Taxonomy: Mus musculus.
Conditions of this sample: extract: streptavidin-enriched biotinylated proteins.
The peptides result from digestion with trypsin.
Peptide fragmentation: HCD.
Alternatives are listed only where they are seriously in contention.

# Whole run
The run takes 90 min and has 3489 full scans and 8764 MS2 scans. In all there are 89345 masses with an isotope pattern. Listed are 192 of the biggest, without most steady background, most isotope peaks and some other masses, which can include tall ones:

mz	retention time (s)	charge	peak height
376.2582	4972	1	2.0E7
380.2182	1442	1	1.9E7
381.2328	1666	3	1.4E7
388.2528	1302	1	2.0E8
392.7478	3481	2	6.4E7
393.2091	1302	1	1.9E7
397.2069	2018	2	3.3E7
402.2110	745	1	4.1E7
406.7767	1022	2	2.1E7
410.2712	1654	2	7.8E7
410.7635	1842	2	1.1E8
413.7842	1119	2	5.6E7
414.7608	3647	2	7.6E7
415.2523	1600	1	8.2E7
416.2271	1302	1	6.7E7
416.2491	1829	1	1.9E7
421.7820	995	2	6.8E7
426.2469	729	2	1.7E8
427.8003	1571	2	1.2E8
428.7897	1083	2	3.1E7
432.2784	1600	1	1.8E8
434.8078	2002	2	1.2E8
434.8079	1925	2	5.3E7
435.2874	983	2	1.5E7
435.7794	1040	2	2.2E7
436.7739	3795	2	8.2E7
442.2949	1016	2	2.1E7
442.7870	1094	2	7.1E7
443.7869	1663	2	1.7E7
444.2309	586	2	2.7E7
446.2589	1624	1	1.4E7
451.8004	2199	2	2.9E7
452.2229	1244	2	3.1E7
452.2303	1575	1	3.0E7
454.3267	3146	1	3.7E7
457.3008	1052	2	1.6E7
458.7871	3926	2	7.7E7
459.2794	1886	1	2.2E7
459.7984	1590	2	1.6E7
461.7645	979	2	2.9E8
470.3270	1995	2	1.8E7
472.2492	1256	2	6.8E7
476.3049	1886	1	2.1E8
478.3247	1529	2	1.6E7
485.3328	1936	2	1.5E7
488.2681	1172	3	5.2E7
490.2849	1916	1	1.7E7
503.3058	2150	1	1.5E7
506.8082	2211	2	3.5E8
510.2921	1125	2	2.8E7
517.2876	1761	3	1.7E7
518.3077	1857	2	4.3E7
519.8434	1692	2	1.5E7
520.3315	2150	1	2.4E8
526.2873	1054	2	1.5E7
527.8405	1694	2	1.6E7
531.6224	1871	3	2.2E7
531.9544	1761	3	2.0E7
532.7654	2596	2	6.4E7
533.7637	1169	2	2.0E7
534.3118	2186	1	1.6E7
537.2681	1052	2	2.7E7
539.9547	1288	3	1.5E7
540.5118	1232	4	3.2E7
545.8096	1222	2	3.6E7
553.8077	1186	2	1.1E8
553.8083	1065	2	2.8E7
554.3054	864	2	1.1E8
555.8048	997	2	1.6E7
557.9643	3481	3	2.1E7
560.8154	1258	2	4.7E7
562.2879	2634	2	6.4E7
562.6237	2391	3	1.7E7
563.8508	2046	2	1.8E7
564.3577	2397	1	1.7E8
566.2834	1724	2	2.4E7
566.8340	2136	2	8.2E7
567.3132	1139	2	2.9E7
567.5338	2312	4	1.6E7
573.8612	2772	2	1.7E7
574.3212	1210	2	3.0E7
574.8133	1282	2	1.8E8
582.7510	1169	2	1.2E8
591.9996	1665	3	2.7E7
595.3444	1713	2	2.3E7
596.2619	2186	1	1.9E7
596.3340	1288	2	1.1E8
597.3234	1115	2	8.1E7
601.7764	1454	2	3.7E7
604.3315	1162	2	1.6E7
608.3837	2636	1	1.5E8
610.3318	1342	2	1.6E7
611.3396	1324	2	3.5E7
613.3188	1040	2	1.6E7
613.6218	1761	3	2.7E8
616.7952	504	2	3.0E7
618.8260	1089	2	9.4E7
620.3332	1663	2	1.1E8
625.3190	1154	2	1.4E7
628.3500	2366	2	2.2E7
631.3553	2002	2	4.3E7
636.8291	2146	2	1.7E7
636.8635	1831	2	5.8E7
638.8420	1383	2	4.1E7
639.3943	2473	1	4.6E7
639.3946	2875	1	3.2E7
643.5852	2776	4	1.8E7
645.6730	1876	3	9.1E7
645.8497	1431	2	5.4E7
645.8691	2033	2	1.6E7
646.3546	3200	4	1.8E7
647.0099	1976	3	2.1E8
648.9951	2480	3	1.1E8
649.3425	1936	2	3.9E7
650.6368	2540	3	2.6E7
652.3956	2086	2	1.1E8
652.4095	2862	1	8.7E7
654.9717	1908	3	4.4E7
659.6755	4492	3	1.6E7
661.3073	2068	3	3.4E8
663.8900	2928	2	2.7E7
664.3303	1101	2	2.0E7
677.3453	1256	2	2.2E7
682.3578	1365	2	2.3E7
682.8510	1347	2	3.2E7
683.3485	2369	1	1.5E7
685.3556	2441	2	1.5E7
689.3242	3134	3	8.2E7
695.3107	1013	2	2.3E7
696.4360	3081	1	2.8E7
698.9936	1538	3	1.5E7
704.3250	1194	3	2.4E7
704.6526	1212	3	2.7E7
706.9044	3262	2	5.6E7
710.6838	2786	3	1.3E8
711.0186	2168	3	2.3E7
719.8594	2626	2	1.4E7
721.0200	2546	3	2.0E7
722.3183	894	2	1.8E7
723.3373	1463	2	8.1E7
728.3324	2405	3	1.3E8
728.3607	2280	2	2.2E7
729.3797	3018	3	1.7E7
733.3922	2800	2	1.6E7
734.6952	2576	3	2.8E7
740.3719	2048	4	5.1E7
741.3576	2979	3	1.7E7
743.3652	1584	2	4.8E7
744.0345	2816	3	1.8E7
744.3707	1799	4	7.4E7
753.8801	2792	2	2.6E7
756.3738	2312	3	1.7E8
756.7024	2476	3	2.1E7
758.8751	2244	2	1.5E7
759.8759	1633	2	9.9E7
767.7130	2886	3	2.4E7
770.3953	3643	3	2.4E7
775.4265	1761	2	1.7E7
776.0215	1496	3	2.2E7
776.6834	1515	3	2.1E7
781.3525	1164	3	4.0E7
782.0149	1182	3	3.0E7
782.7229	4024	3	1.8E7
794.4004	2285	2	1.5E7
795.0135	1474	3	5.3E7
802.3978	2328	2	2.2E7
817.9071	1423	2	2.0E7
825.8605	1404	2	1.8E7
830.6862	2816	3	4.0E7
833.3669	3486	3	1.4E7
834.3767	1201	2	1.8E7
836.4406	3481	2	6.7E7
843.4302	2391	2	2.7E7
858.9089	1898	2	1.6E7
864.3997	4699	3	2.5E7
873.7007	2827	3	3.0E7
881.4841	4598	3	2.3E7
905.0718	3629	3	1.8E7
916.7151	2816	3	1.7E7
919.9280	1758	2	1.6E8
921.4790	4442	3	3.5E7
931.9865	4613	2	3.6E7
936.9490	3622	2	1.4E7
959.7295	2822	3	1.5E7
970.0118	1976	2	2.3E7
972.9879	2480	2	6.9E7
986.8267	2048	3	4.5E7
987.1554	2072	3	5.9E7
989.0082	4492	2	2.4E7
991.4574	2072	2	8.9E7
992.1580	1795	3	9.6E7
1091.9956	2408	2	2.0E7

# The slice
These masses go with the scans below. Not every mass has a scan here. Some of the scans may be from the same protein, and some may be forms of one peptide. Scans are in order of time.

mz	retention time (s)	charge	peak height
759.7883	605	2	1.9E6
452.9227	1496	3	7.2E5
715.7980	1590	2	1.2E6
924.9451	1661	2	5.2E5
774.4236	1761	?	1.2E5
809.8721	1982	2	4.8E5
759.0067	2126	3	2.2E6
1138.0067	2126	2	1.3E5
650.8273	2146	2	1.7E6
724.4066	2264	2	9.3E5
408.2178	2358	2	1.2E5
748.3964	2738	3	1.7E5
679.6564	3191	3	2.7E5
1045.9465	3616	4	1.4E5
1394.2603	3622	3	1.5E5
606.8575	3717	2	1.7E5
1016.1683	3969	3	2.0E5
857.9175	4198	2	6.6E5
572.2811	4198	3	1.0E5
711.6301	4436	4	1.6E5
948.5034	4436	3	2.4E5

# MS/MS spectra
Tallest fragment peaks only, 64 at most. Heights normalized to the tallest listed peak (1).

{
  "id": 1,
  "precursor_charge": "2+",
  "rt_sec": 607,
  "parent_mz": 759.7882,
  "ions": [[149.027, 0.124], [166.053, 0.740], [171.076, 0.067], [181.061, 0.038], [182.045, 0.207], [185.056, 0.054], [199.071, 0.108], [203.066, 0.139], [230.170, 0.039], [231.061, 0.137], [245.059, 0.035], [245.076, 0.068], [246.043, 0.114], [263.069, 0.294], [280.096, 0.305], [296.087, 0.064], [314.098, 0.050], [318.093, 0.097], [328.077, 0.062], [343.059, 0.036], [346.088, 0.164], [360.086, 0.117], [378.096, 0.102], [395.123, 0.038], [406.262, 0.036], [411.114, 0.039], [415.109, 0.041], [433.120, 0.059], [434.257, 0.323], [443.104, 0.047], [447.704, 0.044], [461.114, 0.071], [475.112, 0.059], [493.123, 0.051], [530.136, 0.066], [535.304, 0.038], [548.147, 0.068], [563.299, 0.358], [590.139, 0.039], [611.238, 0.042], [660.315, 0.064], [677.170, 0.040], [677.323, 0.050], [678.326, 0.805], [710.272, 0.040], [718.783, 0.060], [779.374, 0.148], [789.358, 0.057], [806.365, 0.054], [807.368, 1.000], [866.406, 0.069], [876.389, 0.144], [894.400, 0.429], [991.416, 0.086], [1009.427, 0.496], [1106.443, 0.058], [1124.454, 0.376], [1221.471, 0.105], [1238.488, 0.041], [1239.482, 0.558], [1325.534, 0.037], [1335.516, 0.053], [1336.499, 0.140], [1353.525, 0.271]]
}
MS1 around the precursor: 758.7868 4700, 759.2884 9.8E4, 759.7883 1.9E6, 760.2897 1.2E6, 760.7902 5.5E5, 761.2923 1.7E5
Identified fragments: 166.053: y1, 185.056: internal SD-H2O, 203.066: internal SD, 231.061: internal DD, 245.076: internal ED, 263.069: y2-NH3, 280.096: y2, 318.093: internal SDD, 346.088: internal DDD, 378.096: y3-NH3, 395.123: y3, 406.262: a1, 433.120: internal SDDD, 434.257: b1, 493.123: y4-NH3, 535.304: a2, 563.299: b2, 660.315: b3-H2O, 678.326: b3, 779.374: a4, 789.358: b4-H2O, 807.368: b4, 866.406: a5, 876.389: b5-H2O, 894.400: b5, 991.416: b6-H2O, 1009.427: b6, 1106.443: b7-H2O, 1124.454: b7, 1221.471: b8-H2O, 1239.482: b8, 1325.534: a9, 1335.516: b9-H2O, 1336.499: b9-NH3, 1353.525: b9
Peptide call: [+304.2071]-EEDESDDDNM[+15.9949] (prob. 99%)
Protein: Proteasome subunit alpha type-3 (Psma3, O70435)

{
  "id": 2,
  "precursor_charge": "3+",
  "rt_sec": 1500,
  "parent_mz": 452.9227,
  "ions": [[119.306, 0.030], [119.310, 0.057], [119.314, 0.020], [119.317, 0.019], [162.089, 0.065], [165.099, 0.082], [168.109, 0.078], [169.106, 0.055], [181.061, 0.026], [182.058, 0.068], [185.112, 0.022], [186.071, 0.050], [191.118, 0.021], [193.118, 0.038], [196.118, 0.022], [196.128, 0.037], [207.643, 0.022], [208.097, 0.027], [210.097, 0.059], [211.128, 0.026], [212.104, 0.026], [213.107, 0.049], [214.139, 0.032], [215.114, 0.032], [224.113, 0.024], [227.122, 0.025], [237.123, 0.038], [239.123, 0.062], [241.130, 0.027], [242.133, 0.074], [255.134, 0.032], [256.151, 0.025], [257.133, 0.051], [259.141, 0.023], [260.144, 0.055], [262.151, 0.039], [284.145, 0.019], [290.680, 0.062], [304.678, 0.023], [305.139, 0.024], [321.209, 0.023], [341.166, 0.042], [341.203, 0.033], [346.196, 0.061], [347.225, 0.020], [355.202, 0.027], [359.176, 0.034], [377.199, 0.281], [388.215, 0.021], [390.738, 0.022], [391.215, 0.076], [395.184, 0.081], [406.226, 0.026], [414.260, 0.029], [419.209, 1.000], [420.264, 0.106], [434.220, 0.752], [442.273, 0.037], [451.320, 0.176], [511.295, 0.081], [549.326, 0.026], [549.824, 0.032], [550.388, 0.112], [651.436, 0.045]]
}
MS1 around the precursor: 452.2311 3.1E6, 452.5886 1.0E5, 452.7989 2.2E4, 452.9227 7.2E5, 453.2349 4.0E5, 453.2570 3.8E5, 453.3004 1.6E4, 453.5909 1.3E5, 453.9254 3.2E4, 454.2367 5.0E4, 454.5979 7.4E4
Identified fragments: no ion series assigned
Peptide call: no peptide assigned

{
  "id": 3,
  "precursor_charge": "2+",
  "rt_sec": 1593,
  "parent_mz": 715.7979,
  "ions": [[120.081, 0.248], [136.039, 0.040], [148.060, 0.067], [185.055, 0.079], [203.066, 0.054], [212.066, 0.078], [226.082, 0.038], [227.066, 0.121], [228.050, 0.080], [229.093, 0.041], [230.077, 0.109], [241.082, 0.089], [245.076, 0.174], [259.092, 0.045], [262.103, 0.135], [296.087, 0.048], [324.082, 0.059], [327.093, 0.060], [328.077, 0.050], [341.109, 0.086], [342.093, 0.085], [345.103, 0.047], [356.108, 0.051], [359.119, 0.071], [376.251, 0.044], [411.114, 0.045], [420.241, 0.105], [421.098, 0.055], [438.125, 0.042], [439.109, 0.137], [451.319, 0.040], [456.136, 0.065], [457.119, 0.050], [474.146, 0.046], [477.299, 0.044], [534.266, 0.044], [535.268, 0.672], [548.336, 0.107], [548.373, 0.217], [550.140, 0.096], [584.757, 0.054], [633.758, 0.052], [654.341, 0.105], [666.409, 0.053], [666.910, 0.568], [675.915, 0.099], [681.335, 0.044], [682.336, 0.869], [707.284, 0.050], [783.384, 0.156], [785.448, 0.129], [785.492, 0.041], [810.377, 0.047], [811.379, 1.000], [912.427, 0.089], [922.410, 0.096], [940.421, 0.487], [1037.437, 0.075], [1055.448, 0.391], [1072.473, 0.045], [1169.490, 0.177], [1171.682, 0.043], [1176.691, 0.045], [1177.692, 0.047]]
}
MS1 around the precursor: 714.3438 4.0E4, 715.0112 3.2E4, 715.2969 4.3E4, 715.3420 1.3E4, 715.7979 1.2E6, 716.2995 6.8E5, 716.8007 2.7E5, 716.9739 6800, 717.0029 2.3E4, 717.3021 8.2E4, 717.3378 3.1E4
Identified fragments: 120.081: F immonium, 148.060: y1, 229.093: internal NN, 230.077: internal DN, 241.082: internal EE-H2O, 245.076: y2-NH3, 259.092: internal EE, 262.103: y2, 359.119: y3-NH3, 420.241: b1, 474.146: y4-NH3, 535.268: b2, 654.341: a3, 682.336: b3, 707.284: precursor-NH3^2+, 783.384: a4, 811.379: b4, 912.427: a5, 922.410: b5-H2O, 940.421: b5, 1037.437: b6-H2O, 1055.448: b6, 1169.490: b7
Peptide call: [+304.2071]-DDFEEDNNE (prob. 99%)
Protein: Isoform 3 of Ankyrin-2 (Ank2, Q8C8R3-3)

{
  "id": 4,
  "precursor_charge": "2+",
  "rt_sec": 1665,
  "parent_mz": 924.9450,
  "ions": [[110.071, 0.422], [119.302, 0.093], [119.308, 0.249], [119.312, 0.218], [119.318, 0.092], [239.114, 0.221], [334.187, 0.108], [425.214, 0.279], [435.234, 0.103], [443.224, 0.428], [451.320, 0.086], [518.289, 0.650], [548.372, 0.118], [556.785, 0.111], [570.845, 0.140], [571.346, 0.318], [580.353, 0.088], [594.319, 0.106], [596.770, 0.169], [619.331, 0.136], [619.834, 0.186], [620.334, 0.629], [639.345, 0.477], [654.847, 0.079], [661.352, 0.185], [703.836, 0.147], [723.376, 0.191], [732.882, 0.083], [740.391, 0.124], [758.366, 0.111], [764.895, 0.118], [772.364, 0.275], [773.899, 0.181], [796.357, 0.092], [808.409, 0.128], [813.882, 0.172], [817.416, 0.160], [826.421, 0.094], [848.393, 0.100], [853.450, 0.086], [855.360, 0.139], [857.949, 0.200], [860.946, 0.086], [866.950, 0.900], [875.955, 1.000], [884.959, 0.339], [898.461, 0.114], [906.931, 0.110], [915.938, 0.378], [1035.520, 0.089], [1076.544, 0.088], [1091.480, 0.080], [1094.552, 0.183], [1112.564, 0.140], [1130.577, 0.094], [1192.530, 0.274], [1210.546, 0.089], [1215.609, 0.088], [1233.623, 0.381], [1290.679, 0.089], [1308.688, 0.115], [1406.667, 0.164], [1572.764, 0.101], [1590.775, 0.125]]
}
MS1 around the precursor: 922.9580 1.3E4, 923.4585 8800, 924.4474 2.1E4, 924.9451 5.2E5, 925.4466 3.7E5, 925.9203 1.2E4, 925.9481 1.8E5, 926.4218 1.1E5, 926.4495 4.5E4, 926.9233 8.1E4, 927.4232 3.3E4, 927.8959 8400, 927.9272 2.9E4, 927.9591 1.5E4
Identified fragments: 110.071: H immonium, 239.114: internal TH, 334.187: internal PVH, 425.214: y4-H2O, 435.234: internal TPVH, 443.224: y4, 518.289: b3-H3PO4, 556.785: b9-H3PO4^2+, 596.770: b9-H2O^2+, 639.345: y6, 654.847: b11-H3PO4^2+, 703.836: b11^2+, 723.376: b12-H3PO4^2+, 740.391: y7, 772.364: b12^2+, 773.899: b13-H3PO4^2+, 796.357: b5-H2O, 813.882: b13-H2O^2+, 817.416: b14-H3PO4^2+, 853.450: b6-H3PO4, 875.955: precursor-H3PO4^2+, 898.461: y9, 915.938: precursor-H2O^2+, 1035.520: y10, 1091.480: b8-H2O, 1112.564: b9-H3PO4, 1192.530: b9-H2O, 1210.546: b9, 1215.609: y12-H2O, 1233.623: y12, 1308.688: b11-H3PO4, 1406.667: b11
Peptide call: [+304.2071]-GSS[+79.9663]PTHSATPVHTSV (prob. 95%)
Protein: Phosphatidylinositol-3-phosphate phosphatase MTMR1 (Mtmr1, Q9Z2C4)

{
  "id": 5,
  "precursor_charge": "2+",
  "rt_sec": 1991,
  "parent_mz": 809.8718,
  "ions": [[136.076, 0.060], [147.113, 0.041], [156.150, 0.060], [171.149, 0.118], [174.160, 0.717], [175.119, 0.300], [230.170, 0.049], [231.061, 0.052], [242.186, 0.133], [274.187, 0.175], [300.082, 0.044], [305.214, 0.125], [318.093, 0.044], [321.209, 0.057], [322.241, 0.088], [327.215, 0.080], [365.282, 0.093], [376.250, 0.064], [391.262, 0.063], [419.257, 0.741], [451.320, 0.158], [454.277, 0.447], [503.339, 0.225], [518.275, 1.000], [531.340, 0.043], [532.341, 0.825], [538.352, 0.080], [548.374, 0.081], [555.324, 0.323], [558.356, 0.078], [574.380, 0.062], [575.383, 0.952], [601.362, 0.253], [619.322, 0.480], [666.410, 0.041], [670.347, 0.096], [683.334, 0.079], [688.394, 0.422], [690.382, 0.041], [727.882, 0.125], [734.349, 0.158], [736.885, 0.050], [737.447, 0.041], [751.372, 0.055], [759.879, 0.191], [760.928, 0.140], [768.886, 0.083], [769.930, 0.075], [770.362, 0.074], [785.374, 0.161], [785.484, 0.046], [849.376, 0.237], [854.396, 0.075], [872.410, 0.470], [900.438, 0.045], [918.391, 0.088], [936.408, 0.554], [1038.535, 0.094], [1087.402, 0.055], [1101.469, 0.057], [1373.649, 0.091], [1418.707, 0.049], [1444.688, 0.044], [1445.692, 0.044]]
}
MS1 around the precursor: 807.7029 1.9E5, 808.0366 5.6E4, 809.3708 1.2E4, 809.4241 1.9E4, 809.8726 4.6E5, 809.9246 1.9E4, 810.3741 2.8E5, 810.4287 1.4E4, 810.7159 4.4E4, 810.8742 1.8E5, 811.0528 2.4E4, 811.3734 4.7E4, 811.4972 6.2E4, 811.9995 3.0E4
Identified fragments: 175.119: y1, 231.061: internal DD, 274.187: y2, 300.082: internal SDD-H2O, 305.214: whole tag, 318.093: internal SDD, 391.262: a1, 419.257: b1, 454.277: y4-CH4SO, 518.275: y4, 532.341: b2, 555.324: y5-CH4SO, 619.322: y5, 670.347: y6-CH4SO, 683.334: b3, 734.349: y6, 770.362: b4, 785.374: y7-CH4SO, 849.376: y7, 872.410: y8-CH4SO, 918.391: y8-H2O, 936.408: y8, 1087.402: y9, 1101.469: b7
Peptide call: [+304.2071]-NLC[+47.9847]SDDTPM[+15.9949]VR (prob. 90%)
Protein: Serine/threonine-protein phosphatase 2A 65 kDa regulatory subunit A alpha isoform (Ppp2r1a, Q76MZ3)

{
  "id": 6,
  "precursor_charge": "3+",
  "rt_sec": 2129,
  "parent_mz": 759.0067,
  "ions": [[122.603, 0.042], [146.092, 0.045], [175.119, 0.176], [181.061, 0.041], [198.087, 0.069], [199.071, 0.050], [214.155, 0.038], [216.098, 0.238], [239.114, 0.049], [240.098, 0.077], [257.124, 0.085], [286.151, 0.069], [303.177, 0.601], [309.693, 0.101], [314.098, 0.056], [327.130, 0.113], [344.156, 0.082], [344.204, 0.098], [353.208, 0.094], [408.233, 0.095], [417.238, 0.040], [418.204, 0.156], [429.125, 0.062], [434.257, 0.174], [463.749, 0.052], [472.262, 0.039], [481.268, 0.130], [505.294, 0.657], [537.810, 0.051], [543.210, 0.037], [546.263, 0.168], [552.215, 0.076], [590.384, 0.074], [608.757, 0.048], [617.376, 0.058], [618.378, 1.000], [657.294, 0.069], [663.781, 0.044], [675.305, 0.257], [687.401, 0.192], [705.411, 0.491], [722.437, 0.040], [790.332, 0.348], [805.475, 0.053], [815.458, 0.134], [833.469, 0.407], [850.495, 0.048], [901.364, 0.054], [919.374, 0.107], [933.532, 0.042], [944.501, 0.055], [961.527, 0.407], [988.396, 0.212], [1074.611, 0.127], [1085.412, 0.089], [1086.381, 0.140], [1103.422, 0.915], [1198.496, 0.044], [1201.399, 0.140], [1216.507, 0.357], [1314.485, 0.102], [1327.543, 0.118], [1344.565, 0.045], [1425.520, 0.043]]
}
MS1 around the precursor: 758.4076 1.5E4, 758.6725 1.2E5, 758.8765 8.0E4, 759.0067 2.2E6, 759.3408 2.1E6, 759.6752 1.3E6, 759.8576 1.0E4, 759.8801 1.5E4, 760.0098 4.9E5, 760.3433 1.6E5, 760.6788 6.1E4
Identified fragments: 175.119: y1, 198.087: internal SQ-H2O, 216.098: internal SQ, 257.124: internal QQ, 286.151: y2-NH3, 303.177: y2, 344.156: internal SQQ, 418.204: y3, 434.257: b1, 505.294: b2, 546.263: y4, 552.215: y9-H3PO4^2+, 590.384: a3, 608.757: y10-H3PO4^2+, 618.378: b3, 657.294: y5-H2O, 675.305: y5, 687.401: b4-H2O, 705.411: b4, 790.332: y6, 805.475: a5, 815.458: b5-H2O, 833.469: b5, 901.364: y7-H2O, 919.374: y7, 933.532: a6, 944.501: b6-NH3, 961.527: b6, 988.396: y8-H3PO4, 1074.611: b7, 1086.381: y8, 1103.422: y9-H3PO4, 1201.399: y9, 1216.507: y10-H3PO4, 1314.485: y10, 1344.565: y11-H3PO4, 1425.520: y11-NH3
Peptide call: [+304.2071]-EALSQQLDS[+79.9663]EDEQDQR (prob. 99%)
Protein: ADP-ribosylation factor-like protein 13B (Arl13b, Q640N2)

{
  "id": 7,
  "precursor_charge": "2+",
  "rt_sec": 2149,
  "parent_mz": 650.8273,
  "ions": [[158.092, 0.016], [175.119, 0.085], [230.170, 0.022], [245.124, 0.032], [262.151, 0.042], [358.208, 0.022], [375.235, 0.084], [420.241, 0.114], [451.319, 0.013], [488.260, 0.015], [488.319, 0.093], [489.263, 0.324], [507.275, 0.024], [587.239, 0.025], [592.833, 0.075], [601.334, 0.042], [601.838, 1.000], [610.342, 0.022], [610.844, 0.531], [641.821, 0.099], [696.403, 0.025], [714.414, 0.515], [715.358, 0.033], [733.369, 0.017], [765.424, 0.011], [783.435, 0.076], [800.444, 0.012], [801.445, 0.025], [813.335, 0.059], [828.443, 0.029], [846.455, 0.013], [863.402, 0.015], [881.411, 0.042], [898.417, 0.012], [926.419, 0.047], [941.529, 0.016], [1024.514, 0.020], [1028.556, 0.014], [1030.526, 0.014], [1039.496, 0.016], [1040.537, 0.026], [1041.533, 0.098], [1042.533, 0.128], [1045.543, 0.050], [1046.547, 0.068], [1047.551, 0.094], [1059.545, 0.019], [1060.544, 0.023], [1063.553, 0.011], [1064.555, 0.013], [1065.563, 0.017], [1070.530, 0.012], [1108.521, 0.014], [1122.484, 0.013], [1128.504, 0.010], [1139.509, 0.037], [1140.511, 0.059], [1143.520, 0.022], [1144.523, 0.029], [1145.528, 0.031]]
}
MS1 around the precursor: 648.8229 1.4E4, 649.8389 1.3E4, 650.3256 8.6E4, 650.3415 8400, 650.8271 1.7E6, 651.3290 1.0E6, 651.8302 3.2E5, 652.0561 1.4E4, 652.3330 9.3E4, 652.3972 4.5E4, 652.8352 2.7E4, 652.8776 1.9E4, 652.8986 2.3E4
Identified fragments: 158.092: y1-NH3, 175.119: y1, 245.124: y2-NH3, 262.151: y2, 358.208: y3-NH3, 375.235: y3, 420.241: b1, 488.319: y4, 489.263: b2-H3PO4, 587.239: b2, 601.838: precursor-H3PO4^2+, 641.821: precursor-H2O^2+, 696.403: y6-H2O, 714.414: y6, 715.358: b4-H3PO4, 783.435: y7-H3PO4, 813.335: b4, 828.443: b5-H3PO4, 863.402: y7-H2O, 881.411: y7, 898.417: a5, 926.419: b5, 941.529: b6-H3PO4, 1028.556: b7-H3PO4, 1039.496: b6, 1108.521: b7-H2O
Peptide call: [+304.2071]-DS[+79.9663]PEILSR (prob. 99%)
Protein: Alsin (Als2, Q920R0)

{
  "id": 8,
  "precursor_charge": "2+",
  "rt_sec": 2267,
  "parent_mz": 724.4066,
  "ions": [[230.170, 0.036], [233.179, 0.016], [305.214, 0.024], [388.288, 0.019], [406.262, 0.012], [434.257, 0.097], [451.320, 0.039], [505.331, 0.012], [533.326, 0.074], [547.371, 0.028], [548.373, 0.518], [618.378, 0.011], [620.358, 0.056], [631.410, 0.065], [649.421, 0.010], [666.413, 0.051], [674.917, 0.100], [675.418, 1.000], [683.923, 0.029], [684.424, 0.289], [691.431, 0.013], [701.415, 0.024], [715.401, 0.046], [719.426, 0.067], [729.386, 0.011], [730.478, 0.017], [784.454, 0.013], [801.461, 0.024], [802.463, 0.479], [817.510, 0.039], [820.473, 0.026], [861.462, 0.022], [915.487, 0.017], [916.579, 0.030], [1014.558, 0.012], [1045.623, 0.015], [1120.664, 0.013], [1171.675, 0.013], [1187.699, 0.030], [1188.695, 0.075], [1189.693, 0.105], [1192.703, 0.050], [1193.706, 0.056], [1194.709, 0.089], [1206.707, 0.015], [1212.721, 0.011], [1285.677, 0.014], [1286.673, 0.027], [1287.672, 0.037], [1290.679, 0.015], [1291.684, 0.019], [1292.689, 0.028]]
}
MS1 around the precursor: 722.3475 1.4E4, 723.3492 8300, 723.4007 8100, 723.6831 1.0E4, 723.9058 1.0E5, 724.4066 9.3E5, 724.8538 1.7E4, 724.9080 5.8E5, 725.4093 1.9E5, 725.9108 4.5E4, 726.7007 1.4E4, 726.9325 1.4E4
Identified fragments: 305.214: whole tag, 406.262: a1, 434.257: b1, 451.320: y1, 505.331: a2, 533.326: b2, 548.373: y2, 620.358: b3, 631.410: y3-H3PO4, 675.418: precursor-H3PO4^2+, 691.431: a4, 701.415: b4-H2O, 715.401: precursor-H2O^2+, 719.426: b4, 729.386: y3, 730.478: y4-H3PO4, 802.463: b5-H3PO4, 817.510: y5-H3PO4, 915.487: y5, 916.579: y6-H3PO4, 1014.558: y6
Peptide call: [+304.2071]-EVSVT[+79.9663]PK[+304.2071] (prob. 99%)
Protein: Dihydropyrimidinase-related protein 2 (Dpysl2, O08553)

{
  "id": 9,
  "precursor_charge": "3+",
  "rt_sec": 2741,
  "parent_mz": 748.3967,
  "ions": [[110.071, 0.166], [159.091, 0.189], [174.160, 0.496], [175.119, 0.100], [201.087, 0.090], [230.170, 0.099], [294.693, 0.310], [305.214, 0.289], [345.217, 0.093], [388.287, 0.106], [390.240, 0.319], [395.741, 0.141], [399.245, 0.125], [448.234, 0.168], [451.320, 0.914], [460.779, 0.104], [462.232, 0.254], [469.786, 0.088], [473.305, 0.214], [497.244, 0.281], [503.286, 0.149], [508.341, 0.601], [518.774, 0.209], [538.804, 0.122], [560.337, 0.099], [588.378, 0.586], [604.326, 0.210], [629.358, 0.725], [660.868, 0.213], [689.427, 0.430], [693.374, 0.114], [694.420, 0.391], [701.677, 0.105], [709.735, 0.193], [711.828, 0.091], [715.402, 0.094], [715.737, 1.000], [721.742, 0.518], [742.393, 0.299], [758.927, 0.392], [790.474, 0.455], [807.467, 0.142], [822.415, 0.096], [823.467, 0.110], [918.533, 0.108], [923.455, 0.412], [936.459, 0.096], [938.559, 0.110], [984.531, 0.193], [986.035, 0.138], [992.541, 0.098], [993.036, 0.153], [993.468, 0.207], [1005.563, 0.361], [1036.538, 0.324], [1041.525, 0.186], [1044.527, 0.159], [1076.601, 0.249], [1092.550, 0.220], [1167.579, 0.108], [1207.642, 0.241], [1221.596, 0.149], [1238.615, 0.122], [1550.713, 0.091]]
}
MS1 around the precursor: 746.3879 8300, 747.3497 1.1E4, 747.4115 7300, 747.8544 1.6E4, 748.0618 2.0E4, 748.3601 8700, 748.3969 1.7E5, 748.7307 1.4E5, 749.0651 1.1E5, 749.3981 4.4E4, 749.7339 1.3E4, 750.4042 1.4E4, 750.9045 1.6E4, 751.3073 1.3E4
Identified fragments: 110.071: H immonium, 294.693: y2^2+, 305.214: whole tag, 345.217: y3^2+, 395.741: y4^2+, 451.320: y1, 473.305: b2, 503.286: y6^2+, 538.804: y7^2+, 560.337: b3, 588.378: y2, 604.326: y8^2+, 629.358: b4-H3PO4, 660.868: y9^2+, 689.427: y3, 715.737: precursor-H3PO4^3+, 742.393: precursor-H2O^3+, 758.927: y11^2+, 790.474: y4, 918.533: y5, 923.455: b6, 938.559: b7-H3PO4, 1005.563: y6, 1036.538: b7, 1076.601: y7, 1167.579: b8, 1207.642: y8, 1238.615: b9
Peptide call: [+304.2071]-PASS[+79.9663]PVIMASQTTHK[+304.2071] (prob. 99%)
Protein: Coatomer subunit beta' (Copb2, O55029)

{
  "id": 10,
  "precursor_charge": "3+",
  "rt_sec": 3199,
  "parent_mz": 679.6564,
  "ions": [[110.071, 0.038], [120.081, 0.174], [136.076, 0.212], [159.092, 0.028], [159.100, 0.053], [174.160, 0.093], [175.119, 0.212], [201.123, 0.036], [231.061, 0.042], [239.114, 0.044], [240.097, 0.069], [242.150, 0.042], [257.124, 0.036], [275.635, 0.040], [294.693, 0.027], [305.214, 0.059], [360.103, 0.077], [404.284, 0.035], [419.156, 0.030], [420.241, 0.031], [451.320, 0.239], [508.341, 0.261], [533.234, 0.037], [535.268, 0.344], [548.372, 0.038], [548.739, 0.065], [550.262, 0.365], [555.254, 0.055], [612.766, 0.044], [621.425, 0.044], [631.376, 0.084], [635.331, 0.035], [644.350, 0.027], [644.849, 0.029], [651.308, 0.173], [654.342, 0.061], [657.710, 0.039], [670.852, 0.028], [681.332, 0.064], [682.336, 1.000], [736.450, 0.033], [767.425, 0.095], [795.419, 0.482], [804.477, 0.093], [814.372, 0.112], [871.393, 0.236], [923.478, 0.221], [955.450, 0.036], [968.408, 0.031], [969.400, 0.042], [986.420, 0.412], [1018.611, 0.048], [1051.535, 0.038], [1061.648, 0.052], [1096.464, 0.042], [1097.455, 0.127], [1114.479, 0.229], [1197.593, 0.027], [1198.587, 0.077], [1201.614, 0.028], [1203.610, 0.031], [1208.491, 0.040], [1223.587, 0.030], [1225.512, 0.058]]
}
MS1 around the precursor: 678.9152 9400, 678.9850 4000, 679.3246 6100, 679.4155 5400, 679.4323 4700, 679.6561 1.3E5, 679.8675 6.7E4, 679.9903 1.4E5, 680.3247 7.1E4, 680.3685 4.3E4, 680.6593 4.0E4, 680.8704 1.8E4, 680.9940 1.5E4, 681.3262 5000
Identified fragments: 120.081: F immonium, 136.076: Y immonium, 175.119: y1, 242.150: internal LQ, 257.124: internal QQ, 275.635: y4^2+, 305.214: whole tag, 420.241: b1, 533.234: y4-NH3, 535.268: b2, 548.739: y9-H2O^2+, 550.262: y4, 612.766: y10-H2O^2+, 651.308: y5, 654.342: a3, 682.336: b3, 767.425: a4, 795.419: b4, 814.372: y6, 871.393: y7, 923.478: b5, 968.408: y8-H2O, 969.400: y8-NH3, 986.420: y8, 1051.535: b6, 1096.464: y9-H2O, 1097.455: y9-NH3, 1114.479: y9, 1223.587: b8, 1225.512: y10-NH3
Peptide call: [+304.2071]-DDFLQQN[+0.9840]GYTPYDR (prob. 99%)
Protein: V-type proton ATPase catalytic subunit A (Atp6v1a, P50516)

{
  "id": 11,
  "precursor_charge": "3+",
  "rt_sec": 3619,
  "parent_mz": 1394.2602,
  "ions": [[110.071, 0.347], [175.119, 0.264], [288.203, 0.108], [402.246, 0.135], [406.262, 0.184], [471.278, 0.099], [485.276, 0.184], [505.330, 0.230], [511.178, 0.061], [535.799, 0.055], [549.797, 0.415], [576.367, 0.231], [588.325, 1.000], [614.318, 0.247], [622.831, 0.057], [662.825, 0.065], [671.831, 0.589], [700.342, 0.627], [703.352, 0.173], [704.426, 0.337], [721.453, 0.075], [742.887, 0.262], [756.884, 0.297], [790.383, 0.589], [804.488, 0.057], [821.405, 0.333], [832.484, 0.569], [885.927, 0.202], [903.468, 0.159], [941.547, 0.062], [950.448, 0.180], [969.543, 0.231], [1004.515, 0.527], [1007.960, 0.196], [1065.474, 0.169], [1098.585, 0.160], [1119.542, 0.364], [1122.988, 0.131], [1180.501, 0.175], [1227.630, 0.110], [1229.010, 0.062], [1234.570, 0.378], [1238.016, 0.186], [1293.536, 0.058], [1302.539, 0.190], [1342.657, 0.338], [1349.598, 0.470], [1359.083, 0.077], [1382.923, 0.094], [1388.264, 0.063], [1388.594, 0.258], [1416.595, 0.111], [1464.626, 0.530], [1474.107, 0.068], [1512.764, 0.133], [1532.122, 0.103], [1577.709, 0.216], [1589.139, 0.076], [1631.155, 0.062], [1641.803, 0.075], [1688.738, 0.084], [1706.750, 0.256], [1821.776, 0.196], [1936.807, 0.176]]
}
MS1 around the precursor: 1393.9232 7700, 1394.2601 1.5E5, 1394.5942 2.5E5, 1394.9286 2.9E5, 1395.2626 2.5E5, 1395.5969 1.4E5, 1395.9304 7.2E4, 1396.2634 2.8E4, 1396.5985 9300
Identified fragments: 110.071: H immonium, 175.119: y1, 288.203: y2, 402.246: y3, 406.262: b1, 485.276: b6^2+, 505.330: b2, 511.178: internal HEED, 549.797: b7^2+, 576.367: b3, 588.325: y4, 614.318: b8^2+, 662.825: b9-H2O^2+, 671.831: b9^2+, 700.342: b10^2+, 703.352: y5, 704.426: b4, 756.884: b11^2+, 790.383: y6, 804.488: a5, 821.405: b12^2+, 832.484: b5, 885.927: b13^2+, 903.468: y7, 941.547: a6, 950.448: b14^2+, 969.543: b6, 1004.515: y8, 1007.960: b15^2+, 1065.474: b16^2+, 1098.585: b7, 1119.542: y9, 1122.988: b17^2+, 1180.501: b18^2+, 1227.630: b8, 1229.010: b19-H2O^2+, 1234.570: y10, 1238.016: b19^2+, 1293.536: b20-H2O^2+, 1302.539: b20^2+, 1342.657: b9, 1349.598: y11, 1359.083: b21^2+, 1388.264: precursor-H2O^3+, 1388.594: precursor-NH3^3+, 1416.595: b22^2+, 1464.626: y12, 1474.107: b23^2+, 1512.764: b11, 1577.709: y13, 1589.139: b25^2+, 1631.155: b26-NH3^2+, 1641.803: b12, 1688.738: y14-H2O, 1706.750: y14, 1821.776: y15, 1936.807: y16
Peptide call: [+304.2071]-TVAQQHEEDGIEEEDDDDDEIDDDDTISDWNLR (prob. 99%)
Protein: Transportin-1 (Tnpo1, Q8BFY9)

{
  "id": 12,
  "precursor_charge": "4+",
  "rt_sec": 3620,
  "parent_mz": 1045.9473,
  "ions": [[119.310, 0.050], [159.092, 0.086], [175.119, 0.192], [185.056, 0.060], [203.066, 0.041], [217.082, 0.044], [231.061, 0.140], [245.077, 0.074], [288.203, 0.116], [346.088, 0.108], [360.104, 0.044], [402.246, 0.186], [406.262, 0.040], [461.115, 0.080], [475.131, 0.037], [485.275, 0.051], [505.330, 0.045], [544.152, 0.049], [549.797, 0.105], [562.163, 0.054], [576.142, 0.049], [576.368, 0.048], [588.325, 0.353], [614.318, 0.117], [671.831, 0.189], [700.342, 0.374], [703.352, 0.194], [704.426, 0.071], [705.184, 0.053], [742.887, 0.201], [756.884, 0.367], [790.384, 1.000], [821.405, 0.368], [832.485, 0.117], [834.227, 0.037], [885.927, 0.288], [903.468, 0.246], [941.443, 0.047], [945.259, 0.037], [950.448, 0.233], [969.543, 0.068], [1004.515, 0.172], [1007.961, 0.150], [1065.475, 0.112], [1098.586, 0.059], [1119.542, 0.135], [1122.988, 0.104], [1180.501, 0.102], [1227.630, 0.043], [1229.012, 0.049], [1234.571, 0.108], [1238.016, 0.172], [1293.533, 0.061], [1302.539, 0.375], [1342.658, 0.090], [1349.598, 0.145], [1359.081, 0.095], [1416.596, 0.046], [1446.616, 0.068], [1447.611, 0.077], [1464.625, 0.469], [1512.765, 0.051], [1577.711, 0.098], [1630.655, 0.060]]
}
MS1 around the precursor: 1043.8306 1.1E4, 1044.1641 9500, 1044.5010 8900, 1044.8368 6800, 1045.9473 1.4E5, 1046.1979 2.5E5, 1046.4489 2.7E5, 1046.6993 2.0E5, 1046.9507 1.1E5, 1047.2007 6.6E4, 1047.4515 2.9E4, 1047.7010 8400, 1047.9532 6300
The same neutral mass as scan 11, at another charge and at about the same time. Shared peaks include that scan's y6, y7, y8, y9, y10, y11, y12 and y13.
Identified fragments: 159.092: W immonium, 175.119: y1, 185.056: internal SD-H2O, 203.066: internal SD, 217.082: internal DT, 231.061: internal DD, 245.077: internal ED, 288.203: y2, 346.088: internal DDD, 360.104: internal EDD, 402.246: y3, 406.262: b1, 461.115: internal DDDD, 475.131: internal EDDD, 485.275: b6^2+, 505.330: b2, 549.797: b7^2+, 576.368: b3, 588.325: y4, 614.318: b8^2+, 671.831: b9^2+, 700.342: b10^2+, 703.352: y5, 704.426: b4, 756.884: b11^2+, 790.384: y6, 821.405: b12^2+, 832.485: b5, 885.927: b13^2+, 903.468: y7, 941.443: b14-H2O^2+, 950.448: b14^2+, 969.543: b6, 1004.515: y8, 1007.961: b15^2+, 1065.475: b16^2+, 1098.586: b7, 1119.542: y9, 1122.988: b17^2+, 1180.501: b18^2+, 1227.630: b8, 1229.012: b19-H2O^2+, 1234.571: y10, 1238.016: b19^2+, 1293.533: b20-H2O^2+, 1302.539: b20^2+, 1342.658: b9, 1349.598: y11, 1359.081: b21^2+, 1416.596: b22^2+, 1446.616: y12-H2O, 1447.611: y12-H2O M+1, 1464.625: y12, 1512.765: b11, 1577.711: y13, 1630.655: b26-H2O^2+
Peptide call: [+304.2071]-TVAQQHEEDGIEEEDDDDDEIDDDDTISDWNLR (prob. 99%)
Protein: Transportin-1 (Tnpo1, Q8BFY9)

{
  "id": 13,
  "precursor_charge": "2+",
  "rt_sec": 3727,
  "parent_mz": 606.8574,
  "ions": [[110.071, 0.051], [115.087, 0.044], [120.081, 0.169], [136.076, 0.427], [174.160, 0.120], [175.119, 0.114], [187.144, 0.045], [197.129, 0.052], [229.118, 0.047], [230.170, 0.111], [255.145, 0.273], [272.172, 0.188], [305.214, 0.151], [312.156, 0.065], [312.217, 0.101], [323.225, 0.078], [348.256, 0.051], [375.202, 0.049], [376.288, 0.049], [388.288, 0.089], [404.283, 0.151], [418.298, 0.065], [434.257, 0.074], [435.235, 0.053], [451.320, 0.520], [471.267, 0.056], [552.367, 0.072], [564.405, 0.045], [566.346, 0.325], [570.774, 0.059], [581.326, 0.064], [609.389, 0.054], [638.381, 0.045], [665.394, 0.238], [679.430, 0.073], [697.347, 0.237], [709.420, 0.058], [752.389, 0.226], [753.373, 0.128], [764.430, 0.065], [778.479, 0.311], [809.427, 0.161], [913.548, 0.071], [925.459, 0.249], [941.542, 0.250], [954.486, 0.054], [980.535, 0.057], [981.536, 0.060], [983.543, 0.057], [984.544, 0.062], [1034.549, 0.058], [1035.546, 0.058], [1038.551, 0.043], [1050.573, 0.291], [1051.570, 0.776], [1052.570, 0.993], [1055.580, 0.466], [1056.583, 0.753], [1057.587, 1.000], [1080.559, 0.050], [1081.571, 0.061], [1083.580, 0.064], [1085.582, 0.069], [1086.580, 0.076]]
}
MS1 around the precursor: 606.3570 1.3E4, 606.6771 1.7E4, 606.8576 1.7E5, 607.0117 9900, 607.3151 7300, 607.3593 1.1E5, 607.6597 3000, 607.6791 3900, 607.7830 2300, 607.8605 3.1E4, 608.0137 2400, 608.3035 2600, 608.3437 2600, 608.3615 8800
Identified fragments: 120.081: F immonium, 136.076: Y immonium, 175.119: y1, 255.145: y2-NH3, 272.172: y2, 305.214: whole tag, 375.202: internal FNL, 376.288: a1, 404.283: b1, 435.235: y3, 665.394: b3, 778.479: b4, 809.427: y6, 913.548: a5, 941.542: b5
Peptide call: [+304.2071]-VFNLYPR (prob. 95%)
Protein: Dihydropyrimidinase-related protein 2 (Dpysl2, O08553)

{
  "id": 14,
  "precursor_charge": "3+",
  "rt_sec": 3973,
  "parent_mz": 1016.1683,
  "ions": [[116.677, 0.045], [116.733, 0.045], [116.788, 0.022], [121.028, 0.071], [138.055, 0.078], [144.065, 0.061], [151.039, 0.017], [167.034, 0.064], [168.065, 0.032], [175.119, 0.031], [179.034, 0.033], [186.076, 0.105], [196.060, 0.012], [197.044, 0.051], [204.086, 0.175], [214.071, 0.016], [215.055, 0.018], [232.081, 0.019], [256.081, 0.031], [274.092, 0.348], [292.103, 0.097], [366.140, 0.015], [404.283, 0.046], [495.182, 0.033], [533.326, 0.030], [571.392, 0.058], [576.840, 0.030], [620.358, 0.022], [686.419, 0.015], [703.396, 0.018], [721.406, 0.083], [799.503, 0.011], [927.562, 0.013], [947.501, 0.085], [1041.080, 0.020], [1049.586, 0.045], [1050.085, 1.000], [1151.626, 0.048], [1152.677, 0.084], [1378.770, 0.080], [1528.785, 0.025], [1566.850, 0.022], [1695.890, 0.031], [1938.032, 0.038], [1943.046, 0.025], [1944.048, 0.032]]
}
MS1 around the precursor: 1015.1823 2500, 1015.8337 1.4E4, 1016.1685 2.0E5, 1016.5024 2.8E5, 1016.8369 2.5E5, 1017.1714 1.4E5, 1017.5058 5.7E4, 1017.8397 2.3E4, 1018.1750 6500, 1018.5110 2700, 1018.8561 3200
Identified fragments: 138.055: oxonium HexNAc fragment, 144.065: oxonium HexNAc fragment, 168.065: oxonium HexNAc-2H2O, 175.119: y1, 186.076: oxonium HexNAc-H2O, 204.086: oxonium HexNAc, 274.092: oxonium NeuAc-H2O, 292.103: oxonium NeuAc, 366.140: oxonium HexHexNAc, 404.283: b1, 533.326: b2, 571.392: y5, 576.840: y11^2+, 620.358: b3, 686.419: y6, 703.396: b4-H2O, 721.406: b4, 799.503: y7, 927.562: y8, 947.501: b6, 1050.085: Y0^2+, 1151.626: Y1^2+, 1152.677: y11, 1378.770: y13, 1528.785: b12, 1566.850: y15, 1695.890: y16
Peptide call: [+304.2071]-VESTPEPGAQLDLALVR with O-linked sugar of composition HexNAc1Hex1NeuAc2 (+947.323 Da); the site is not settled (prob. 90%)
Protein: Proline-rich transmembrane protein 3 (Prrt3, Q6PE13)

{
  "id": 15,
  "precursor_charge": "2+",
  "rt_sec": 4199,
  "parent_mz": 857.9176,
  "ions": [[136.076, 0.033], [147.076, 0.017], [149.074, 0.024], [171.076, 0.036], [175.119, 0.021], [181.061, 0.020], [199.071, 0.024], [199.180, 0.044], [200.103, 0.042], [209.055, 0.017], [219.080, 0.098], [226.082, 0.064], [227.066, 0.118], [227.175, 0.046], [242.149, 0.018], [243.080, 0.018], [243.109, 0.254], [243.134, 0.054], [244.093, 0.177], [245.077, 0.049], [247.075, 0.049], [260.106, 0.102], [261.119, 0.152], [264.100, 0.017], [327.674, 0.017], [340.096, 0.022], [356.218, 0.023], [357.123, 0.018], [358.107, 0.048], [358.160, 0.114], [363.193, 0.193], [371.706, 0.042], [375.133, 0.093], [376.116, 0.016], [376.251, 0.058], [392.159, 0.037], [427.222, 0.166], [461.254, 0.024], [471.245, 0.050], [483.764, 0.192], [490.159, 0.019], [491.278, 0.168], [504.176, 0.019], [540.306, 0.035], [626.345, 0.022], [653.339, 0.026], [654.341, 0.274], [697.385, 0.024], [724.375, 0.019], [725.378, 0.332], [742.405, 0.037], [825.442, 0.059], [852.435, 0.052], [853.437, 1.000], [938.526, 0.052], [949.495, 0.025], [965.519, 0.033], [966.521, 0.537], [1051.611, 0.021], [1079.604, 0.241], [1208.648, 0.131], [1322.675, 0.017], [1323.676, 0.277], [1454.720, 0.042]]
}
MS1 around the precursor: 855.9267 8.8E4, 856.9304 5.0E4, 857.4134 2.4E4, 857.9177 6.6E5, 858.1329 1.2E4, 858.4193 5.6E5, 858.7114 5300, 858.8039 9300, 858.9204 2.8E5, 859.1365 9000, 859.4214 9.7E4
Identified fragments: 136.076: Y immonium, 199.180: internal LL-CO, 200.103: internal AQ, 219.080: internal DM-CO, 227.066: internal ED-H2O, 227.175: internal LL, 242.149: internal QL, 243.109: y2-H2O, 243.134: internal LE, 244.093: y2-NH3, 245.077: internal ED, 247.075: internal DM, 260.106: internal MQ, 261.119: y2, 356.218: internal LLE, 358.107: internal EDM-H2O, 358.160: internal LED, 375.133: y3-NH3, 376.116: internal EDM, 376.251: b1, 392.159: y3, 471.245: internal LLED, 490.159: y4-NH3, 491.278: b2, 504.176: internal EDMQ, 626.345: a3, 654.341: b3, 697.385: a4, 725.378: b4, 825.442: a5, 853.437: b5, 938.526: a6, 949.495: b6-NH3, 966.521: b6, 1051.611: a7, 1079.604: b7, 1208.648: b8, 1323.676: b9, 1454.720: b10
Peptide call: [+304.2071]-ADYAQLLEDMQN (prob. 99%)
Protein: V-type proton ATPase catalytic subunit A (Atp6v1a, P50516)

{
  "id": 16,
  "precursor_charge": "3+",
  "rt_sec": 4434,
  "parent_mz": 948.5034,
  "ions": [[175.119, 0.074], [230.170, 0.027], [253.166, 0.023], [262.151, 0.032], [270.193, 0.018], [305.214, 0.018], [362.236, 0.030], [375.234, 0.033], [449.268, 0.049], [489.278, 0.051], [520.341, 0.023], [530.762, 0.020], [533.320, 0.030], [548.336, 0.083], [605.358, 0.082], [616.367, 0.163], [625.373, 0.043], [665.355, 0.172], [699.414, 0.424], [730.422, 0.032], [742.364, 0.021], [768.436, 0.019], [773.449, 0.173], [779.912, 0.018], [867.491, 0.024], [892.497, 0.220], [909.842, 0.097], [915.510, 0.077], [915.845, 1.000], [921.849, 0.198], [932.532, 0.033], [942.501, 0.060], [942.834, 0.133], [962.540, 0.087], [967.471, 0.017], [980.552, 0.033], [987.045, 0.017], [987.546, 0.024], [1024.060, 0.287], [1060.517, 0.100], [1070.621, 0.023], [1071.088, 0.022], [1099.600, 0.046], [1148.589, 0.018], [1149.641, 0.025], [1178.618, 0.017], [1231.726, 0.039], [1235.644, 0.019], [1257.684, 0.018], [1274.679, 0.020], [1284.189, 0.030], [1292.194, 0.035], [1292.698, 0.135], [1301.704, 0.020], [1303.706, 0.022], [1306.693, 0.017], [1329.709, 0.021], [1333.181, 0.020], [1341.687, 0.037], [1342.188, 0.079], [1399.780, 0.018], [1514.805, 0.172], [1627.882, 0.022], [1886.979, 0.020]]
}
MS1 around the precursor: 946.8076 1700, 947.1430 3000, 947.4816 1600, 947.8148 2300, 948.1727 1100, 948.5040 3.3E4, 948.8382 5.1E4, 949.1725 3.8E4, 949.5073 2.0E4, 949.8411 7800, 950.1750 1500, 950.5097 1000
Identified fragments: 175.119: y1, 262.151: y2, 270.193: internal LR, 305.214: whole tag, 362.236: b1, 375.234: y3, 449.268: b2, 489.278: y4, 520.341: a3, 530.762: y9^2+, 548.336: b3, 605.358: b4, 616.367: y11-H3PO4^2+, 665.355: y11^2+, 699.414: y6, 730.422: y13-H3PO4^2+, 768.436: y7-H3PO4, 773.449: b6, 892.497: b15^2+, 915.845: precursor-H3PO4^3+, 942.501: precursor-H2O^3+, 942.834: precursor-NH3^3+, 962.540: y9-H3PO4, 980.552: b17-H2O^2+, 987.045: y18-H3PO4^2+, 987.546: y18-H3PO4^2+ M+1, 1024.060: b18-H3PO4^2+, 1060.517: y9, 1070.621: b9, 1071.088: y20-H3PO4^2+, 1099.600: y21-H3PO4^2+, 1148.589: y21^2+, 1231.726: y11-H3PO4, 1329.709: y11, 1399.780: b12, 1514.805: b13, 1627.882: b14, 1886.979: y16
Peptide call: [+304.2071]-GSVGPAPSLSELDLRPPS[+79.9663]PINLSR (prob. 99%)
Protein: Proline-rich transmembrane protein 3 (Prrt3, Q6PE13)

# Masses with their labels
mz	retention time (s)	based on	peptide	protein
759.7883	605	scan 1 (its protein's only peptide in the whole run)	[+304.2071]-EEDESDDDNM[+15.9949]	Psma3 (rests on one peptide)
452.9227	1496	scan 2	unknown	-
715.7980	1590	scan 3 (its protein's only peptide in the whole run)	[+304.2071]-DDFEEDNNE	Ank2 (rests on one peptide)
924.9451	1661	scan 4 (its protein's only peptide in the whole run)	[+304.2071]-GSS[+79.9663]PTHSATPVHTSV	Mtmr1 (rests on one peptide)
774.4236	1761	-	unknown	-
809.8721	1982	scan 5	[+304.2071]-NLC[+47.9847]SDDTPM[+15.9949]VR	Ppp2r1a
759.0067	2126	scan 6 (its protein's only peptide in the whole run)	[+304.2071]-EALSQQLDS[+79.9663]EDEQDQR	Arl13b (rests on one peptide)
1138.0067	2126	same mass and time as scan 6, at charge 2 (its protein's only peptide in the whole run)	[+304.2071]-EALSQQLDS[+79.9663]EDEQDQR	Arl13b (rests on one peptide)
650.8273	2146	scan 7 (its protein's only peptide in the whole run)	[+304.2071]-DS[+79.9663]PEILSR	Als2 (rests on one peptide)
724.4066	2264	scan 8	[+304.2071]-EVSVT[+79.9663]PK[+304.2071]	Dpysl2
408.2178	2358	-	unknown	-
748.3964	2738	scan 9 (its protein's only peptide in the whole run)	[+304.2071]-PASS[+79.9663]PVIMASQTTHK[+304.2071]	Copb2 (rests on one peptide)
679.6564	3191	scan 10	[+304.2071]-DDFLQQN[+0.9840]GYTPYDR	Atp6v1a
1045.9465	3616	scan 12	[+304.2071]-TVAQQHEEDGIEEEDDDDDEIDDDDTISDWNLR	Tnpo1
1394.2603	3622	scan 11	[+304.2071]-TVAQQHEEDGIEEEDDDDDEIDDDDTISDWNLR	Tnpo1
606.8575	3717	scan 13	[+304.2071]-VFNLYPR	Dpysl2
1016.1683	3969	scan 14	[+304.2071]-VESTPEPGAQLDLALVR and O-linked sugar of composition HexNAc1Hex1NeuAc2 (+947.323 Da), position not fixed by the fragments	Prrt3
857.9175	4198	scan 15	[+304.2071]-ADYAQLLEDMQN	Atp6v1a
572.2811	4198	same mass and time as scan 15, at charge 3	[+304.2071]-ADYAQLLEDMQN	Atp6v1a
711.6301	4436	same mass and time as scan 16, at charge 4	[+304.2071]-GSVGPAPSLSELDLRPPS[+79.9663]PINLSR	Prrt3
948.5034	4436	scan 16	[+304.2071]-GSVGPAPSLSELDLRPPS[+79.9663]PINLSR	Prrt3

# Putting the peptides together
- Scans 8 and 13: 2 peptides of Dihydropyrimidinase-related protein 2 (Dpysl2, O08553). These scans cover residues 391-397 and 505-511 of its 572 residues.
- Scans 10 and 15: 2 peptides of V-type proton ATPase catalytic subunit A (Atp6v1a, P50516). These scans cover residues 517-530 and 599-610 of its 617 residues.
- Scans 14 and 16: 2 peptides of Proline-rich transmembrane protein 3 (Prrt3, Q6PE13). These scans cover residues 252-268 and 782-805 of its 971 residues.